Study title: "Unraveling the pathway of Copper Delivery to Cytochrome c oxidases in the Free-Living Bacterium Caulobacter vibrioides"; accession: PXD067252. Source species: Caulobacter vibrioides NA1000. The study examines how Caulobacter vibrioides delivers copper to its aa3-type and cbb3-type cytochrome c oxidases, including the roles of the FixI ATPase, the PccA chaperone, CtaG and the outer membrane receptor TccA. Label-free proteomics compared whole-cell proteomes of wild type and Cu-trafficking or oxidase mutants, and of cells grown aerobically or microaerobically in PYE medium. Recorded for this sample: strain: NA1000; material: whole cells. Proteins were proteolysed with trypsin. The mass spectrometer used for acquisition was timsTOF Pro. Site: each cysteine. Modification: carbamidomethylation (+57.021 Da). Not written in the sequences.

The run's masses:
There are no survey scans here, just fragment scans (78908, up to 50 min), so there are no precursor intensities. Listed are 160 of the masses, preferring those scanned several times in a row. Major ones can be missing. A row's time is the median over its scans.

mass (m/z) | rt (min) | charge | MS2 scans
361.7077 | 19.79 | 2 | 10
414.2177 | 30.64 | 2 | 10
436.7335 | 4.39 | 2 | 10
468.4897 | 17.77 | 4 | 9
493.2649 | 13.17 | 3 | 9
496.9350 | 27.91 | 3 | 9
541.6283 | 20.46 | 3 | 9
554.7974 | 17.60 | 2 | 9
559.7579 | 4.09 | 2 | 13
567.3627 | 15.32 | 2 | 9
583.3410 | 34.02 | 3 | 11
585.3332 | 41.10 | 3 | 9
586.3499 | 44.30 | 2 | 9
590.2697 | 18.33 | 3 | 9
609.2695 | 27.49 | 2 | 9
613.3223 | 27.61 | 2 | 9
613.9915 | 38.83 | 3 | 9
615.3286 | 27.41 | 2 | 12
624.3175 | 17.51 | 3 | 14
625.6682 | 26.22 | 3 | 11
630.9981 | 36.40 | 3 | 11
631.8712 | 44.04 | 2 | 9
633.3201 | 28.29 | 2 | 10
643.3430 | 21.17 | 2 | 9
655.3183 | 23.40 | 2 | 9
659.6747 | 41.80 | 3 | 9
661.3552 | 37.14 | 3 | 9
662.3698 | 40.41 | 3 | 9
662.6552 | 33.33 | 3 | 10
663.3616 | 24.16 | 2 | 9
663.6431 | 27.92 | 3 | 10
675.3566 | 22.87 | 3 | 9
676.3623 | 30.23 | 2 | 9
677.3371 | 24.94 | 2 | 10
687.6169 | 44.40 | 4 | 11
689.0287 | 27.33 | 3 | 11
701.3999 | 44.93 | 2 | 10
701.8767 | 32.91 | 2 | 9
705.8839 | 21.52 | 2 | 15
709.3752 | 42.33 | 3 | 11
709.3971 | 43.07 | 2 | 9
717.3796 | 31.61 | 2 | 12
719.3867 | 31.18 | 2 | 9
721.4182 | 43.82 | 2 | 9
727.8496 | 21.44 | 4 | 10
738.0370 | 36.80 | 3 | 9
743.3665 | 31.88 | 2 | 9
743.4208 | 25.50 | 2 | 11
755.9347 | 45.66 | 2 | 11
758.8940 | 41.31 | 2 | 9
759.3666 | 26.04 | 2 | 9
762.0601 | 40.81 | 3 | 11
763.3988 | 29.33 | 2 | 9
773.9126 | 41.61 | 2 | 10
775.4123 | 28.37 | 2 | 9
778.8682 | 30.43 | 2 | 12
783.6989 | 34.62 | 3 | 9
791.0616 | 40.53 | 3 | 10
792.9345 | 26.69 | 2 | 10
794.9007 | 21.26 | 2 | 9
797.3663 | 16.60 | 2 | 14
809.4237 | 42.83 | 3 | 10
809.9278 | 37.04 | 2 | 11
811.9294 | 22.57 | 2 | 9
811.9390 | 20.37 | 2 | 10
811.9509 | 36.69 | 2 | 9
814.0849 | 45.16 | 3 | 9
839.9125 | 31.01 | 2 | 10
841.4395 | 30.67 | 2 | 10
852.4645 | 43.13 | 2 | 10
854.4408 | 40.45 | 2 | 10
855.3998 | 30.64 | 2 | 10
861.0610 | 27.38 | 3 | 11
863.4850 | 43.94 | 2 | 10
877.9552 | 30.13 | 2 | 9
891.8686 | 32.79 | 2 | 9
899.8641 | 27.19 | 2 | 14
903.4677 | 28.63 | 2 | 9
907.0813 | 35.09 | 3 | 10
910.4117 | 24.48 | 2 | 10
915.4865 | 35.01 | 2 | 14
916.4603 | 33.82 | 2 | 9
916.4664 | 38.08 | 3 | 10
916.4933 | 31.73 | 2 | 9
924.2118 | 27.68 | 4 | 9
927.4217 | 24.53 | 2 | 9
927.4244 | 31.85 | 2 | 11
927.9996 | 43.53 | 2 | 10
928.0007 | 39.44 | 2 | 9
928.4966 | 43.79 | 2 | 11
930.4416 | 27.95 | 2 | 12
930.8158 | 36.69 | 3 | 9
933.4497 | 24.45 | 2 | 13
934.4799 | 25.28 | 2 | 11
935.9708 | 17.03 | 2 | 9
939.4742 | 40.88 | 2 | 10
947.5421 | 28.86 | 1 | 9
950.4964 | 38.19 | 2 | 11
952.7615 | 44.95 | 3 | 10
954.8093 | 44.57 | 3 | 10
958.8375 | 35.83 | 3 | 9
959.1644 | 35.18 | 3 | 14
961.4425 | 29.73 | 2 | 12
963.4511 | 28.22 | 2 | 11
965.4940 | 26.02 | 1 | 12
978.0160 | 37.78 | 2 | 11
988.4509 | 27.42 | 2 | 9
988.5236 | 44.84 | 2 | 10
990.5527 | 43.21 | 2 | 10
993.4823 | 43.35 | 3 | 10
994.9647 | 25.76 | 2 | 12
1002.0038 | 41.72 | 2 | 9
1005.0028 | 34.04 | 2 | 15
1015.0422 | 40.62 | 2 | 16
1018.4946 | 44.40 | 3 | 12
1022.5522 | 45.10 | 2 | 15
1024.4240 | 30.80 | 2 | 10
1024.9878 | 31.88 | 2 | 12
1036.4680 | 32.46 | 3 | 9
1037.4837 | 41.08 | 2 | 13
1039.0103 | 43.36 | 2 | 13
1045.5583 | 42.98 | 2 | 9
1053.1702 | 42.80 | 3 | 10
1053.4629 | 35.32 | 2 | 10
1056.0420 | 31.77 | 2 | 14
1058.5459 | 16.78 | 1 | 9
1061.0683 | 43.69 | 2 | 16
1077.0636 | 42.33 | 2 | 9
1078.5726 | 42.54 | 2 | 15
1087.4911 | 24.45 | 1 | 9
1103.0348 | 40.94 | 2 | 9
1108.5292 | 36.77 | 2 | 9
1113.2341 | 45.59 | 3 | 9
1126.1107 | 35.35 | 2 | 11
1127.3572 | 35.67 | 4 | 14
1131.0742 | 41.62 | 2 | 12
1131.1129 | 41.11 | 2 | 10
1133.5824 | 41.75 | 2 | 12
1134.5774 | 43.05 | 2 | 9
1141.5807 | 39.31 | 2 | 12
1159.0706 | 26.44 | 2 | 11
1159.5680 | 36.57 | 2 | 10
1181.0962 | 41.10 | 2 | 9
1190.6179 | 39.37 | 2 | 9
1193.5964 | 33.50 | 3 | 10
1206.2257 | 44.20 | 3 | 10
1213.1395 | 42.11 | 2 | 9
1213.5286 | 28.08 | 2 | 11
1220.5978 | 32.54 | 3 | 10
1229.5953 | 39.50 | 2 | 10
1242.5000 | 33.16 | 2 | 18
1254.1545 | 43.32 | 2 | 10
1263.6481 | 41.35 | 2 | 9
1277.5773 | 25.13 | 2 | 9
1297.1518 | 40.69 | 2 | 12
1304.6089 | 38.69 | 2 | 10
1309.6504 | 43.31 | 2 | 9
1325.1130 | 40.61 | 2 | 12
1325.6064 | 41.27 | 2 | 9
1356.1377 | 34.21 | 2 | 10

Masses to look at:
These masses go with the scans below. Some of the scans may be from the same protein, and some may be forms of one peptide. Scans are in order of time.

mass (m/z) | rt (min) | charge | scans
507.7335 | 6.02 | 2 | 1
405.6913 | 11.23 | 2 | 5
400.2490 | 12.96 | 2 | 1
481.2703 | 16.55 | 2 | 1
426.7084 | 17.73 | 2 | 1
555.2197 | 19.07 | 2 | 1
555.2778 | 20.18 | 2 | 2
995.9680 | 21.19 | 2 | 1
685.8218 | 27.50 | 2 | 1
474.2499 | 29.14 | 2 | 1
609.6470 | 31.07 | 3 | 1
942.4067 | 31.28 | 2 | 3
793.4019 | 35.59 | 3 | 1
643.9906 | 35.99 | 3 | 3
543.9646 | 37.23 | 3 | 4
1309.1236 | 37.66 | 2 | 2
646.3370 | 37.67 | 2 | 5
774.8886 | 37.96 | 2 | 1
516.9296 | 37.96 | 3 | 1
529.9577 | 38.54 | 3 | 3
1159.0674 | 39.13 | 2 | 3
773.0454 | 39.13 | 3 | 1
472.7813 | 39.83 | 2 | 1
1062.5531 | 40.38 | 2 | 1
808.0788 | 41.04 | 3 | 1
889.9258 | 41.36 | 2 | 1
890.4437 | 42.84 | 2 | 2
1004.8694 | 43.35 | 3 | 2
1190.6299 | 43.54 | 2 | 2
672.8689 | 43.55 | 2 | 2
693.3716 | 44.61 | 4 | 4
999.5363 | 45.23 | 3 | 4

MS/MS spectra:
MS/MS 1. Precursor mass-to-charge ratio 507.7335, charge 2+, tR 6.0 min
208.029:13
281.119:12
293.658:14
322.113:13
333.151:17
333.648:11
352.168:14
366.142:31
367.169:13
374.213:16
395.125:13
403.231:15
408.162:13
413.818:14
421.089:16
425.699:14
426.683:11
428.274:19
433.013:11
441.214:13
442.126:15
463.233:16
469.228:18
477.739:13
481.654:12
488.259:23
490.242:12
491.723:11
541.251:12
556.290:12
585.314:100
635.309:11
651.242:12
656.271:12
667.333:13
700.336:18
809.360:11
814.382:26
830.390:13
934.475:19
Annotation: 374.213: y3, 488.259: y4, 585.314: y5, 700.336: y6, 814.382: y7
Candidates:
1. EANDPNAQR 99%

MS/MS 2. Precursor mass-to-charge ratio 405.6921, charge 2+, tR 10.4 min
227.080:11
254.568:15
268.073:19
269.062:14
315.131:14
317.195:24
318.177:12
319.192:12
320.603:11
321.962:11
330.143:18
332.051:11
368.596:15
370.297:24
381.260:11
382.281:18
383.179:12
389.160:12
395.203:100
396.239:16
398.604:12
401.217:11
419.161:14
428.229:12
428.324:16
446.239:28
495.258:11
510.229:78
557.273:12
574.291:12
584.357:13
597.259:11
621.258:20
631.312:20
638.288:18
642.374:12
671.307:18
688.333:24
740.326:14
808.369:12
Annotation: 395.203: y3, 510.229: y4, 621.258: y5-NH3, 638.288: y5
Candidates:
1. ATQDGYR 99%

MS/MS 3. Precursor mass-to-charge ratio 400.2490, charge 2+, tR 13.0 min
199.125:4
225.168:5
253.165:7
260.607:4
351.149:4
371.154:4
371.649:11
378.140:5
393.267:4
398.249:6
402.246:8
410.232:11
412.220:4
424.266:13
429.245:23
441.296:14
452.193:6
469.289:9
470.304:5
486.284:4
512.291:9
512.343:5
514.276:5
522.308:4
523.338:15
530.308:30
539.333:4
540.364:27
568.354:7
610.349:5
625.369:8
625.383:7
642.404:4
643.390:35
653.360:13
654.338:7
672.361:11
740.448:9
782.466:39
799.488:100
Annotation: 253.165: b2-NH3, 398.249: b3, 402.246: y4, 441.296: a4, 469.289: b4, 530.308: y5, 540.364: a5, 568.354: b5, 625.383: b6, 643.390: y6, 799.488: p
Candidates:
1. RLQAVGR 99%

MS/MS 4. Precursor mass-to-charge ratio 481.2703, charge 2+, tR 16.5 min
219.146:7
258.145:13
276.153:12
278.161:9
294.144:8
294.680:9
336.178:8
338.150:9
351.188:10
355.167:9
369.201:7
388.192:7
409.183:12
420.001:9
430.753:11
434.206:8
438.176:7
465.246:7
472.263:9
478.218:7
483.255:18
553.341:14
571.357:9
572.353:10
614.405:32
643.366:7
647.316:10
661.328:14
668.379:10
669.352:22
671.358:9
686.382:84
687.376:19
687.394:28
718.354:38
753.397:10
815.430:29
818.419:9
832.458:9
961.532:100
Annotation: 258.145: y2-H2O, 276.153: y2, 472.263: p-H2O^2, 478.218: y4, 553.341: b5-H2O, 571.357: b5, 668.379: b6-H2O, 669.352: b6-NH3, 686.382: b6, 815.430: b7, 961.532: p
Candidates:
1. RLTISDEK 98%

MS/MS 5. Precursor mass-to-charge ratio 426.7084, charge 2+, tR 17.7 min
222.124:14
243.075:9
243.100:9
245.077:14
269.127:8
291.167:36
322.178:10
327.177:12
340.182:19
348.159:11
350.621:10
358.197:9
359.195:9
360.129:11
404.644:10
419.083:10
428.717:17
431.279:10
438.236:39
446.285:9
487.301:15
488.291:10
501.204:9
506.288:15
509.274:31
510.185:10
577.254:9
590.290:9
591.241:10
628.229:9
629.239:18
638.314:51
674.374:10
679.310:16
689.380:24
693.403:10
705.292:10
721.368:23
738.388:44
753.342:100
Annotation: 291.167: y3, 348.159: int. EAF, 438.236: y4, 509.274: y5, 638.314: y6, 753.342: y7
Candidates:
1. VDEAFGSK 99%

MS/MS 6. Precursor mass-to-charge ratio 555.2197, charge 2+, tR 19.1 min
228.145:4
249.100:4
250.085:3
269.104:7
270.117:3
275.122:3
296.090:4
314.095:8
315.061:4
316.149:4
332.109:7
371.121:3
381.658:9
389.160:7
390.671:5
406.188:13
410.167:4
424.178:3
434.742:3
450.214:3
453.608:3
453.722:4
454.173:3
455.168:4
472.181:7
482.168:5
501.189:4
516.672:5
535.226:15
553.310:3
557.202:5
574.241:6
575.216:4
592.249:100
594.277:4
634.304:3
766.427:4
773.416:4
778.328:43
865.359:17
Annotation: 228.145: y2-H2O, 314.095: b3-H2O, 332.109: b3, 389.160: y3-NH3, 406.188: y3, 424.178: y7-H2O^2, 535.226: y4, 557.202: b5-H2O, 574.241: y5-H2O, 575.216: b5, 592.249: y5, 778.328: y6, 865.359: y7
Candidates:
1. EDSWGECAR 99%

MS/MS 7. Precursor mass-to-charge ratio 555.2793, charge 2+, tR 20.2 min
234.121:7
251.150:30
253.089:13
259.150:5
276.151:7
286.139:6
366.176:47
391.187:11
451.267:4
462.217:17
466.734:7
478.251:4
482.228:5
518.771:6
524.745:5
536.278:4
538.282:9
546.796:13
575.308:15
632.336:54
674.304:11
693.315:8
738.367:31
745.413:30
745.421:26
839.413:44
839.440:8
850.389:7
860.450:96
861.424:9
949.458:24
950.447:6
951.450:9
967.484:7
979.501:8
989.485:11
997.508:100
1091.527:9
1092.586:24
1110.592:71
Annotation: 276.151: y2, 391.187: y3, 462.217: y4, 575.308: y5, 738.367: y6, 839.413: y7, 949.458: y8-H2O, 950.447: y8-NH3, 967.484: y8
Candidates:
1. AAQTYLADEK 99%
Further peaks fit a co-eluting peptide: LHDIGATVER, charge 2, m/z 555.80; its peaks: 251.150: b2, 366.176: b3, 632.336: y6, 745.421: y7, 860.450: y8, 997.508: y9

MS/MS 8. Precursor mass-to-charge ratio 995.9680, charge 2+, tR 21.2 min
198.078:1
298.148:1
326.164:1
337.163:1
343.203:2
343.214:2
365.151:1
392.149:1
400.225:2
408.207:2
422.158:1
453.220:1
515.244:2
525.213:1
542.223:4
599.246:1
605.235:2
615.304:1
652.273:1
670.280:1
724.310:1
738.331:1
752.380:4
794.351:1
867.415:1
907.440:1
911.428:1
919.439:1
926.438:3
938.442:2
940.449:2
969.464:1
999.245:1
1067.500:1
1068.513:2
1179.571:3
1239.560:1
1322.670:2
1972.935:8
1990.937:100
Annotation: 343.214: y3, 400.225: y4, 542.223: b6, 599.246: b7, 652.273: b8-H2O, 670.280: b8, 752.380: y7, 794.351: b10-H2O, 867.415: y8, 907.440: b11-H2O, 938.442: y9, 1179.571: y11, 1239.560: b14, 1990.937: p
Candidates:
1. GPNGTDGAAALQADSQHGPAR 90%

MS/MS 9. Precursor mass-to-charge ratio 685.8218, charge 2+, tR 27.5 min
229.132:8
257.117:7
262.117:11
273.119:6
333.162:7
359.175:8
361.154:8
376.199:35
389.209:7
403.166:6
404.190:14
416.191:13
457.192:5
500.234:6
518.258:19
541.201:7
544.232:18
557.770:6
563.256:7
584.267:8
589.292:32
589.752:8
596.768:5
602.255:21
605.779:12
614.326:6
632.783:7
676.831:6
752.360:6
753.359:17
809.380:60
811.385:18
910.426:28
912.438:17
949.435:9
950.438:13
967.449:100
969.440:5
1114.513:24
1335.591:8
Annotation: 229.132: a3, 262.117: int. NF, 273.119: y2-NH3, 376.199: a4, 389.209: y3, 404.190: b4, 518.258: y4, 557.770: y10^2, 589.292: y5, 602.255: b7-NH3, 605.779: y11-H2O^2, 752.360: y6, 809.380: y7, 910.426: y8, 949.435: y9-H2O, 950.438: y9-NH3, 967.449: y9, 1114.513: y10
Candidates:
1. AANFGTGYAEVDR 99%

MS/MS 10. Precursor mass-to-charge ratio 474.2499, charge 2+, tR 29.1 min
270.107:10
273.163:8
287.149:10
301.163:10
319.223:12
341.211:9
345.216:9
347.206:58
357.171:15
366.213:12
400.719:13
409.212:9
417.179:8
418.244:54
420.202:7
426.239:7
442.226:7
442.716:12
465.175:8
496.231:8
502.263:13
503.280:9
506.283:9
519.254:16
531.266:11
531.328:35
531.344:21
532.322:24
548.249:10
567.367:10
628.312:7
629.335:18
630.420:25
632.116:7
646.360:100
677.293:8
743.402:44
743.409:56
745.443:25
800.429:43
Annotation: 347.206: y3, 400.719: y8^2, 417.179: b4, 418.244: y4, 531.328: y5, 646.360: y6, 743.402: y7, 800.429: y8
Candidates:
1. FGPDLAATR 99%

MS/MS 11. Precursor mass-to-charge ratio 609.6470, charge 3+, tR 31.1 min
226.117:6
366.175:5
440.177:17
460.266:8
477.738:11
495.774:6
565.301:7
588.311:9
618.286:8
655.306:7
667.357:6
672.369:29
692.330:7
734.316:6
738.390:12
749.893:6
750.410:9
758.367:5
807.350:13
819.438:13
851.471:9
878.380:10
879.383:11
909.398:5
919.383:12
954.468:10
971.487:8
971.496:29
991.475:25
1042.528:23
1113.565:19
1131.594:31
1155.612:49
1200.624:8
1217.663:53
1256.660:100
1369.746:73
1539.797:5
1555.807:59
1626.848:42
Annotation: 440.177: b5-H2O, 460.266: y3, 477.738: y8-NH3^2, 749.893: y13^2, 954.468: y8-NH3, 971.487: y8, 1042.528: y9, 1155.612: y10, 1256.660: y11, 1369.746: y12, 1555.807: y14, 1626.848: y15
Candidates:
1. EAAGELTIAPEAVDRER 99%

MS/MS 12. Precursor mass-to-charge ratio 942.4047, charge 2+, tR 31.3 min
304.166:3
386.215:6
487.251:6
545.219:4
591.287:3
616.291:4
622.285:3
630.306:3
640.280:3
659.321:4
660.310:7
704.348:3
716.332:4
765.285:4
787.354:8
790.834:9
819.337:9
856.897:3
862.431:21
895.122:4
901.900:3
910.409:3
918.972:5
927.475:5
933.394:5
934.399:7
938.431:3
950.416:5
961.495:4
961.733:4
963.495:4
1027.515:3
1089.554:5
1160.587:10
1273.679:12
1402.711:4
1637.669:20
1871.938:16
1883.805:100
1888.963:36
Annotation: 304.166: b3, 386.215: y4, 716.332: b7, 790.834: y15^2, 819.337: y16^2, 910.409: p-CH4SO^2, 933.394: p-H2O^2, 934.399: b9, 950.416: y9, 1637.669: y16, 1883.805: p
Candidates:
1. FVGPEEGAM(+15.99)ACGEFGPGR 90%

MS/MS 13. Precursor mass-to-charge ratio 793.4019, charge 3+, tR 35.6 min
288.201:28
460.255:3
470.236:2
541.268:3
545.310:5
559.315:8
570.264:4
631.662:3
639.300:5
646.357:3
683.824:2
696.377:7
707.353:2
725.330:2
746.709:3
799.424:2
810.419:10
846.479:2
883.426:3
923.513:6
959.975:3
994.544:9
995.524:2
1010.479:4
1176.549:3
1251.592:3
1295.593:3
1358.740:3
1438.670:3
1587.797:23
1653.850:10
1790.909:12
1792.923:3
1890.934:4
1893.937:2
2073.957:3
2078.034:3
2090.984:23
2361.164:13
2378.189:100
Annotation: 288.201: y2, 460.255: y4, 559.315: y5, 570.264: b6-H2O, 683.824: b14-H2O^2, 696.377: y6, 725.330: b7, 810.419: y7, 923.513: y8, 959.975: b19^2, 994.544: y9, 1010.479: b10, 1295.593: b13-H2O, 1653.850: y16, 1790.909: y17, 2073.957: b21-NH3, 2078.034: y19, 2090.984: b21, 2378.189: p
Candidates:
1. AAASWTHGDLTTTAALNHVGDLR 99%

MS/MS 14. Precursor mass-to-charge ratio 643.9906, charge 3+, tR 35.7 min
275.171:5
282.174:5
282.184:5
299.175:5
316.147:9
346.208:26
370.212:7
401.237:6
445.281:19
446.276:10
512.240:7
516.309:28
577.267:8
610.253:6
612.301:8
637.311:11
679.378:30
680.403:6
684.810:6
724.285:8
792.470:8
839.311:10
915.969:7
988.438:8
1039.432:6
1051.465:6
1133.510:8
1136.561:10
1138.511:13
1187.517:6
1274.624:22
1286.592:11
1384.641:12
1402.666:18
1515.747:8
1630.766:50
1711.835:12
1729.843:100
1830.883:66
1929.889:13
Annotation: none
Candidates: unidentified

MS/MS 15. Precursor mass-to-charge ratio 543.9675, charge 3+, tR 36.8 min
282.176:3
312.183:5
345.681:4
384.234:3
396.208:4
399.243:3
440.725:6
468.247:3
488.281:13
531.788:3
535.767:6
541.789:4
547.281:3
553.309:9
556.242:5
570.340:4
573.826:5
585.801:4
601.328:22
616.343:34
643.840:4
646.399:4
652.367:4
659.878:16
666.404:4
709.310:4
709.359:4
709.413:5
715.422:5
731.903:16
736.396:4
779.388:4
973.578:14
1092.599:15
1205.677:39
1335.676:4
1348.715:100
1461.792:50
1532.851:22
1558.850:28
Annotation: 282.176: b3, 553.309: y5-NH3, 570.340: y5, 601.328: y11^2, 709.413: y6-NH3, 1348.715: y12, 1461.792: y13, 1558.850: y14
Candidates:
1. APIFGGDFVRPGLQR 90%

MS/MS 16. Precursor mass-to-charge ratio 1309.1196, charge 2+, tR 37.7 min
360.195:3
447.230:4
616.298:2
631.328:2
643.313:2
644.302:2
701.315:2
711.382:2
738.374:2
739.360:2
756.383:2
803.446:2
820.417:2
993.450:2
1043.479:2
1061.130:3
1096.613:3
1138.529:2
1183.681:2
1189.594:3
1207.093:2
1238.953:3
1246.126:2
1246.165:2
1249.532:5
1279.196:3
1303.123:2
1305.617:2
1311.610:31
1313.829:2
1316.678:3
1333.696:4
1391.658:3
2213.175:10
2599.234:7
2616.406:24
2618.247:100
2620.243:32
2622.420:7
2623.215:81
Annotation: 360.195: y4, 447.230: y5, 643.313: b7, 738.374: b8-H2O, 739.360: b8-NH3, 756.383: b8
Candidates:
1. SALADNAIDVSQAIGEDGEGGSISGAGR 60%
2. another sequence or form 40%

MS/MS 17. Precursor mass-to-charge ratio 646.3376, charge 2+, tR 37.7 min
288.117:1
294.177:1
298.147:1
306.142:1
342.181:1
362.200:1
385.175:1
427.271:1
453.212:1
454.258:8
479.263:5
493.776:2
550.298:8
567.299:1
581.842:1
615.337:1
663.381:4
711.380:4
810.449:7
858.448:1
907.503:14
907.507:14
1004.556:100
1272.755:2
Annotation: 288.117: b3, 294.177: y2, 342.181: int. PPF, 385.175: b4, 454.258: y9^2, 479.263: y5, 550.298: y6, 567.299: y11^2, 663.381: y7, 810.449: y8, 907.503: y9, 1004.556: y10
Candidates:
1. SAEPPFIAGGAFK 99%

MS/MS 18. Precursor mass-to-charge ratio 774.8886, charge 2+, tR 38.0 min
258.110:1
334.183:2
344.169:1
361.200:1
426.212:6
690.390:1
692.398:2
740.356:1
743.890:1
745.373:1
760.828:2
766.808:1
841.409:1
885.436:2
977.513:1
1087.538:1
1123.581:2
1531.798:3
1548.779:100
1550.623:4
Annotation: 344.169: y2-NH3, 361.200: y2, 426.212: b4, 740.356: y5, 977.513: y8-H2O, 1087.538: b10, 1123.581: y9, 1548.779: p
Candidates:
1. GRPDQAALFMTWR 90%

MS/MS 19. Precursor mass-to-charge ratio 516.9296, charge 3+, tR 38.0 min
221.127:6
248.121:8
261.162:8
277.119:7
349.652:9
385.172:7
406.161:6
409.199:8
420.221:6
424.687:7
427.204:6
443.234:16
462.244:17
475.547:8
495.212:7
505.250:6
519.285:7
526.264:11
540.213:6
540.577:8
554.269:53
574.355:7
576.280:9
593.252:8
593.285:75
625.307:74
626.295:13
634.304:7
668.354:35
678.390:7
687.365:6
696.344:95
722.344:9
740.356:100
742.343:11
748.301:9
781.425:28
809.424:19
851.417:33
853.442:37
Annotation: 261.162: int. LF, 462.244: y3, 554.269: b5, 593.285: y4, 625.307: b6, 696.344: b7, 722.344: y5-H2O, 740.356: y5, 809.424: b8, 853.442: y6
Candidates:
1. GRPDQAALFMTWR 99%

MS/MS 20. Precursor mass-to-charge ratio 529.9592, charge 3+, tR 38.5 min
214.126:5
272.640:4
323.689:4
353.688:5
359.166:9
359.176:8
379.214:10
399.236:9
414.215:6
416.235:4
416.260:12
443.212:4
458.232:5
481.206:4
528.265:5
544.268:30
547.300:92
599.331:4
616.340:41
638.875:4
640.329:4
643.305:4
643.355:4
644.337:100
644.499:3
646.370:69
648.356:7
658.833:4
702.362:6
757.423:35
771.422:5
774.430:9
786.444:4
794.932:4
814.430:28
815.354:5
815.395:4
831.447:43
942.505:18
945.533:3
Annotation: 323.689: y5^2, 359.166: b3, 359.176: int. QVM, 379.214: b7^2, 399.236: y3-NH3, 416.235: y7^2, 416.260: y3, 458.232: b4, 547.300: y4, 616.340: a6, 644.337: b6, 646.370: y5, 757.423: b7, 774.430: y6, 786.444: a8, 814.430: b8, 831.447: y7, 942.505: b9
Candidates:
1. SRDVSVLGQVMQLR 99%

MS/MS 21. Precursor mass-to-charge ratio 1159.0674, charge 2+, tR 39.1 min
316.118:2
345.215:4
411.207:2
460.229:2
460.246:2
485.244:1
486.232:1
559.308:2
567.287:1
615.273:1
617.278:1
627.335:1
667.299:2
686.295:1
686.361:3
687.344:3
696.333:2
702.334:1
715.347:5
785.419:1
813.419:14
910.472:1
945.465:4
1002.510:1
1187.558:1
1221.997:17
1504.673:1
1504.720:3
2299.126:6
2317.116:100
Annotation: 345.215: y3, 411.207: b3-H2O, 460.246: y4, 559.308: y5, 615.273: b5, 667.299: y12-NH3^2, 696.333: b6-H2O, 785.419: a7, 813.419: b7, 910.472: b8, 1187.558: y11, 1504.720: y14, 2317.116: p
Candidates:
1. EWLEGVVPGYAGAEHYVDTPK 90%

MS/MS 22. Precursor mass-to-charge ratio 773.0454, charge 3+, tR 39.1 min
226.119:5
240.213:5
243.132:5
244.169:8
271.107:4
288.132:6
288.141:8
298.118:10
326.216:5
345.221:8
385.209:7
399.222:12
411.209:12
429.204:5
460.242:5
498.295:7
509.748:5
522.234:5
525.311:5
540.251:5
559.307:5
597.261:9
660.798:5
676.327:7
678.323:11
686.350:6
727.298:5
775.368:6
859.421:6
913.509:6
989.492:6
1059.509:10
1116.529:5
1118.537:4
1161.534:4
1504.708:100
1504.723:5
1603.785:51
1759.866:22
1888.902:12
Same neutral mass as scan 21, at another charge and at about the same time. The peaks in common include scan 21's y4, y5 and y14.
Annotation: 243.132: int. LE, 244.169: y2, 288.132: a2, 298.118: b2-H2O, 385.209: int. EGVV, 399.222: int. LEGV, 411.209: b3-H2O, 460.242: y4, 540.251: b4-H2O, 559.307: y5, 597.261: b5-H2O, 859.421: y7, 1059.509: y9, 1116.529: y10, 1504.708: y14, 1603.785: y15, 1759.866: y17, 1888.902: y18
Candidates:
1. EWLEGVVPGYAGAEHYVDTPK 99%

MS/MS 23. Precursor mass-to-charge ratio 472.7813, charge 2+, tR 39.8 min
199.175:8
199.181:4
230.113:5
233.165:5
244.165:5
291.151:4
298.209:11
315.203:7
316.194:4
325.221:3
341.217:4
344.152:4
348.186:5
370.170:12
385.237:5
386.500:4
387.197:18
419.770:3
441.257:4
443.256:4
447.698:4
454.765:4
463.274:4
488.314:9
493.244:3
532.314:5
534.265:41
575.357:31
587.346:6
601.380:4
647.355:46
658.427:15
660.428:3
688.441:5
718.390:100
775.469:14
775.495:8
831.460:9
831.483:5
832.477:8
Annotation: 199.181: a2, 298.209: b3, 370.170: y3-NH3, 387.197: y3, 534.265: y4, 647.355: y5, 718.390: y6, 831.483: y7
Candidates:
1. LLALFPDR 99%
Further peaks fit a co-eluting peptide: GISLFLAPK, charge 2, m/z 473.29; its peaks: 244.165: y2, 315.203: y3, 575.357: y5, 688.441: y6, 775.469: y7

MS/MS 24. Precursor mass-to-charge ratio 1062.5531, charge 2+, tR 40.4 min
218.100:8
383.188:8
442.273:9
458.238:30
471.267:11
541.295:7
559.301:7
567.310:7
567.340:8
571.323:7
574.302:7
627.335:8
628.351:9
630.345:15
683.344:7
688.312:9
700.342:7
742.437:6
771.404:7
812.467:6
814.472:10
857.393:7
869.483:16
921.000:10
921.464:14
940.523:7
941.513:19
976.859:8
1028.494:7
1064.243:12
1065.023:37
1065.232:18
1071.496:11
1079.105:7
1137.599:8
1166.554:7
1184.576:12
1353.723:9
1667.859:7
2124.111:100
Annotation: 458.238: y4, 571.323: y5, 628.351: y6, 700.342: b7, 812.467: y8, 869.483: y9, 940.523: y10, 1071.496: b12, 1166.554: b13-H2O, 1184.576: b13, 1353.723: y15, 2124.111: p
Candidates:
1. LVADATEAN(+0.98)GGAIAGALGLPADR 80%
2. another sequence or form 20%

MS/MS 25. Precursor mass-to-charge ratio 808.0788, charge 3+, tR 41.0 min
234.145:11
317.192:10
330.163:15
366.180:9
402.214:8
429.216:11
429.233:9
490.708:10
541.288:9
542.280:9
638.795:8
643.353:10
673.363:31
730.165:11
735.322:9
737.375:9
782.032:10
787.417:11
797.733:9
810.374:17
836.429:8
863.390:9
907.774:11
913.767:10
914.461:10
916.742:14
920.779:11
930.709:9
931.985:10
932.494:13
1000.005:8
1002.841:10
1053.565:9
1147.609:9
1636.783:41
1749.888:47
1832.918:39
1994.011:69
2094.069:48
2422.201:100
Annotation: 234.145: y2, 330.163: b3, 429.233: b4, 673.363: b6, 737.375: y14^2, 810.374: y15-NH3^2, 836.429: b15-H2O^2, 931.985: y17^2, 932.494: y17^2+i, 1000.005: b18-H2O^2, 1636.783: y15, 1749.888: y16, 1994.011: y18
Candidates:
1. DTIVMILYGGNQDLRPETATSK 90%

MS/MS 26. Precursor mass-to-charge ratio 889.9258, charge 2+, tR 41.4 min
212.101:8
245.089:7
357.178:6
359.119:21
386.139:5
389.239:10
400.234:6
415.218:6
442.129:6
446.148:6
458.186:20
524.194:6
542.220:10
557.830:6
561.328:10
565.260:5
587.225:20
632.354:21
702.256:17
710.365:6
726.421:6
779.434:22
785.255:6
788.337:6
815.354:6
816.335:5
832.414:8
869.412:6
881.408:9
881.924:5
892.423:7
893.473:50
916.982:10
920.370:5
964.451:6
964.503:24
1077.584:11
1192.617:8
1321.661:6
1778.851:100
Annotation: none
Candidates: no reliable match

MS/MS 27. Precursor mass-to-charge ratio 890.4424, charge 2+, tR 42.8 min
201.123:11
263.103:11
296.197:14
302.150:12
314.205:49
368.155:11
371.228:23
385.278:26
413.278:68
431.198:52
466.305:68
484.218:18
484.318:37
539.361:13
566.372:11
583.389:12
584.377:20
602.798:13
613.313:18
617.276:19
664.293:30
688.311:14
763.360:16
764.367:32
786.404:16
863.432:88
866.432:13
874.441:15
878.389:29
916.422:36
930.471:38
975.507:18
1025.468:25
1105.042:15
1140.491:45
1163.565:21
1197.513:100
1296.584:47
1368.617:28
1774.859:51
Annotation: 201.123: b2, 263.103: int. DF, 296.197: b3-H2O, 314.205: b3, 413.278: b4, 466.305: b5-H2O, 484.318: b5, 583.389: b6, 664.293: y6, 763.360: y7, 878.389: y8, 1025.468: y9, 1140.491: y10, 1197.513: y11, 1296.584: y12
Candidates:
1. TVLVAVGDFDVDAMEAK 99%
Further peaks fit a co-eluting peptide: MGLEWADIPYAAAEGGK, charge 2, m/z 889.93; its peaks: 431.198: b4, 617.276: b5, 688.311: b6, 863.432: y9, 916.422: b8

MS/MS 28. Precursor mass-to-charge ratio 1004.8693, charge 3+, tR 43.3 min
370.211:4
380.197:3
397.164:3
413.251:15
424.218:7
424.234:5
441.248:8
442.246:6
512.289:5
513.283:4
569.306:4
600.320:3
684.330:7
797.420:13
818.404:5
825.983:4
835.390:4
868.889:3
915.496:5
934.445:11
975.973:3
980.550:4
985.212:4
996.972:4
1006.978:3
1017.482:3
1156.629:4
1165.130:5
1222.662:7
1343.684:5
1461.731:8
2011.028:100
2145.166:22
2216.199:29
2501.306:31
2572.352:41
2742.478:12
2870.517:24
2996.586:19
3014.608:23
Annotation: 370.211: int. AQGL, 413.251: a5, 424.218: b5-NH3, 441.248: b5, 512.289: b6, 569.306: b7, 684.330: b8, 797.420: b9, 1156.629: y22-NH3^2, 1165.130: y22^2, 1222.662: y23^2, 2145.166: y20, 2216.199: y21, 2501.306: y24, 2572.352: y25, 2742.478: y27, 2870.517: y28
Candidates:
1. AAQGLAGDLASTTLLATDKPVLM(+15.99)APAMNVR 70%
2. AAQGLAGDLASTTLLATDKPVLMAPAM(+15.99)NVR 20%
Too few site-determining ions to place the modification firmly.

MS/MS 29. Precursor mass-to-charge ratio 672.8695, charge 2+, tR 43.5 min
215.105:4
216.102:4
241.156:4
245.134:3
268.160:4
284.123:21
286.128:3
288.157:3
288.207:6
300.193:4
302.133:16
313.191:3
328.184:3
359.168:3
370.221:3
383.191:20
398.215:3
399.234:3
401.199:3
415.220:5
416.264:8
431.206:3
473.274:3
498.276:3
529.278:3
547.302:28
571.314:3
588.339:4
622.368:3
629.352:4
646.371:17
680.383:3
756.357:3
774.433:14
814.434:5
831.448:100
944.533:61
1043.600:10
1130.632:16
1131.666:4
Compared with scan 20, the neutral mass is about 243.13 Da lighter. The peaks in common include that scan's y3, y4, y5, y6 and y7. Shifted by that mass: that scan's b4 to 215.105 (b2 here), b6 to 401.199 (b4 here).
Annotation: 215.105: b2, 284.123: b3-H2O, 288.207: y2, 300.193: int. SVL, 302.133: b3, 383.191: b4-H2O, 399.234: y3-NH3, 401.199: b4, 416.264: y3, 547.302: y4, 571.314: b6, 629.352: y5-NH3, 646.371: y5, 774.433: y6, 814.434: y7-NH3, 831.448: y7, 944.533: y8, 1043.600: y9, 1130.632: y10
Candidates:
1. DVSVLGQVMQLR 99%

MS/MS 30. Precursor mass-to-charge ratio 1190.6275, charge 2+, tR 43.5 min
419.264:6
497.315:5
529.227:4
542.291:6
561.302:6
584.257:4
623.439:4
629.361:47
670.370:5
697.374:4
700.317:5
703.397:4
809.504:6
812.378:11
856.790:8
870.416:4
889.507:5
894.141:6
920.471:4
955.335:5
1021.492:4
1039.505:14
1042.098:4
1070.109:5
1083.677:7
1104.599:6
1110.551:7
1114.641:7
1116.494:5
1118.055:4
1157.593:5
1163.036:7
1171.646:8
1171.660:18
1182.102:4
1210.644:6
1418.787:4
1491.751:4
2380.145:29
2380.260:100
Annotation: 584.257: b7, 629.361: y6, 812.378: b9, 889.507: y8, 1021.492: b11-H2O, 1039.505: b11, 1104.599: y23^2, 1110.551: b12, 1114.641: y11, 1171.646: y12, 1182.102: p-NH3^2, 1491.751: b17, 2380.260: p
Candidates:
1. DGAPATADLQVAVGPGAFLPQGTVK 90%

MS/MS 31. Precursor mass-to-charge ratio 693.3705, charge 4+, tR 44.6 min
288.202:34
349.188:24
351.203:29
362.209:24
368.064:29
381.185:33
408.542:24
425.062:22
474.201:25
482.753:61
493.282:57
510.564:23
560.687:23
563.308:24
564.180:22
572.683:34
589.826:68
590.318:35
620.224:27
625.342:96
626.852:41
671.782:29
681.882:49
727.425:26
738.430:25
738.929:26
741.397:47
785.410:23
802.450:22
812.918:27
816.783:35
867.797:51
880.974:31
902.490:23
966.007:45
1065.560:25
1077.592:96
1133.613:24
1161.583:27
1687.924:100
Annotation: 362.209: int. LTF, 482.753: y9^2, 493.282: b6, 563.308: y16^3, 589.826: y11^2, 625.342: y12^2, 681.882: y13^2, 738.430: y14^2, 738.929: y14^2+i, 741.397: b8, 966.007: y18^2, 1077.592: y10, 1687.924: y16
Candidates:
1. GGPPALTFVENPDILATLSASGPHRPR 90%

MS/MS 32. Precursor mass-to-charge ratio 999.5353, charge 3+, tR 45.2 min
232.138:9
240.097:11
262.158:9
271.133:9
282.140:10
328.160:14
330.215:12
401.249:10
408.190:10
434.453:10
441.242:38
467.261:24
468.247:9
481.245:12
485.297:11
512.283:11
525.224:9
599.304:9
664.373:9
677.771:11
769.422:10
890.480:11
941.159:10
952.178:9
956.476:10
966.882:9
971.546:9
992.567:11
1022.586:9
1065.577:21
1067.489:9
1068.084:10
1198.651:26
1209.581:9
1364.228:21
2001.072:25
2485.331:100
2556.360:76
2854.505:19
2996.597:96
Annotation: 328.160: b4, 441.242: b5, 512.283: b6, 952.178: y28^3, 1198.651: y11, 2485.331: y24, 2556.360: y25, 2854.505: y28, 2996.597: p
Candidates:
1. AAQGLAGDLASTTLLATDKPVLMAPAMNVR 60%
2. another sequence or form 40%

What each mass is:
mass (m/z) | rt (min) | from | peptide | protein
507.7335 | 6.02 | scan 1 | EANDPNAQR | Tetratricopeptide repeat protein (A0A0H3C4J4)
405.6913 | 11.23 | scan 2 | ATQDGYR | ATP synthase protein I (A0A0H3C5Q8)
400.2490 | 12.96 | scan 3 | RLQAVGR | Peptidase, M16 family (A0A0H3CCX1)
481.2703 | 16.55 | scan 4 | RLTISDEK | Translocation and assembly module TamB C-terminal domain-containing protein (A0A0H3C8I6)
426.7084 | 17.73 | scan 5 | VDEAFGSK | coaBC
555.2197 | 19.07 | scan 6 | EDSWGECAR | Tetratricopeptide repeat protein (A0A0H3C4J4)
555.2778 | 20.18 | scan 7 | AAQTYLADEK | Peptidase, M16 family (A0A0H3CCX1)
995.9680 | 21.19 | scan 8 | GPNGTDGAAALQADSQHGPAR | Translocation and assembly module TamB C-terminal domain-containing protein (A0A0H3C8I6)
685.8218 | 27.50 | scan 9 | AANFGTGYAEVDR | Translocation and assembly module TamB C-terminal domain-containing protein (A0A0H3C8I6)
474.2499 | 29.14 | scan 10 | FGPDLAATR | Tetratricopeptide repeat protein (A0A0H3C4J4)
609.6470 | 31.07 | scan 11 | EAAGELTIAPEAVDRER | Peptidase, M16 family (A0A0H3CCX1)
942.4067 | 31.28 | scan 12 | FVGPEEGAM(+15.99)ACGEFGPGR | coaBC
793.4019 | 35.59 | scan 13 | AAASWTHGDLTTTAALNHVGDLR | TonB-dependent outer membrane receptor (A0A0H3CBJ1)
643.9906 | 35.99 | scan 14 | unassigned | -
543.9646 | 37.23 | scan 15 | APIFGGDFVRPGLQR | TonB-dependent outer membrane receptor (A0A0H3CBJ1)
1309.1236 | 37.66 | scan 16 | SALADNAIDVSQAIGEDGEGGSISGAGR (uncertain) | Translocation and assembly module TamB C-terminal domain-containing protein (A0A0H3C8I6), if the peptide is right
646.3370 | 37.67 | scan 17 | SAEPPFIAGGAFK | Peptidase, M16 family (A0A0H3CCX1)
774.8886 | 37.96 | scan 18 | GRPDQAALFMTWR | Peptidase, M16 family (A0A0H3CCX1)
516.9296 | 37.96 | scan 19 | GRPDQAALFMTWR | Peptidase, M16 family (A0A0H3CCX1)
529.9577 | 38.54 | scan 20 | SRDVSVLGQVMQLR | Peptidase, M16 family (A0A0H3CCX1)
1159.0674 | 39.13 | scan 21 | EWLEGVVPGYAGAEHYVDTPK | ThiJ/PfpI family (A0A0H3C9E3)
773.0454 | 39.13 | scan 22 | EWLEGVVPGYAGAEHYVDTPK | ThiJ/PfpI family (A0A0H3C9E3)
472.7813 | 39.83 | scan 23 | LLALFPDR | Tryptophan halogenase superfamily protein (A0A0H3C9M7)
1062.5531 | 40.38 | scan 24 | LVADATEAN(+0.98)GGAIAGALGLPADR (uncertain) | Translocation and assembly module TamB C-terminal domain-containing protein (A0A0H3C8I6), if the peptide is right
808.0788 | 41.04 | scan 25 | DTIVMILYGGNQDLRPETATSK | TonB-dependent outer membrane receptor (A0A0H3CBJ1)
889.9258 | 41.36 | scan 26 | unassigned | -
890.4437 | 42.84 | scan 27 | TVLVAVGDFDVDAMEAK | Peptidase, M16 family (A0A0H3CCX1)
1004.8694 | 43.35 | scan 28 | AAQGLAGDLASTTLLATDKPVLM(+15.99)APAMNVR (site uncertain) | coaBC
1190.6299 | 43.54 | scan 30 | DGAPATADLQVAVGPGAFLPQGTVK | Translocation and assembly module TamB C-terminal domain-containing protein (A0A0H3C8I6)
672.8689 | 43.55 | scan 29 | DVSVLGQVMQLR | Peptidase, M16 family (A0A0H3CCX1)
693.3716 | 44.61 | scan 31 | GGPPALTFVENPDILATLSASGPHRPR | coaBC
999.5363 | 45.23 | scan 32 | AAQGLAGDLASTTLLATDKPVLMAPAMNVR (uncertain) | coaBC, if the peptide is right

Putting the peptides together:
- Scans 1, 6 and 10: 3 peptides of Tetratricopeptide repeat protein (CCNA_00415, A0A0H3C4J4). These scans cover residues 143-151, 251-259 and 303-311 of its 323 residues.
- Scans 3, 7, 11, 17, 18, 19, 20, 27 and 29: 8 peptides of Peptidase, M16 family (CCNA_02721, A0A0H3CCX1). These scans cover residues 185-201, 265-281, 357-376, 794-806, 817-830 and 952-961 of its 976 residues.
- Scans 4, 8, 9 and 30: 4 peptides of Translocation and assembly module TamB C-terminal domain-containing protein (CCNA_01676, A0A0H3C8I6). These scans cover residues 76-83, 512-524, 635-655 and 689-713 of its 1373 residues. Scans 16 and 24 may belong here too.
- Scans 5, 12, 28 and 31: 4 peptides of Coenzyme A biosynthesis bifunctional protein CoaBC (coaBC, A0A0H3CEG5). These scans cover residues 96-125, 146-163, 281-288 and 294-320 of its 398 residues. Scan 32 may belong here too.
- Scans 13, 15 and 25: 3 peptides of TonB-dependent outer membrane receptor (CCNA_02792, A0A0H3CBJ1). These scans cover residues 672-686, 753-774 and 932-954 of its 1028 residues.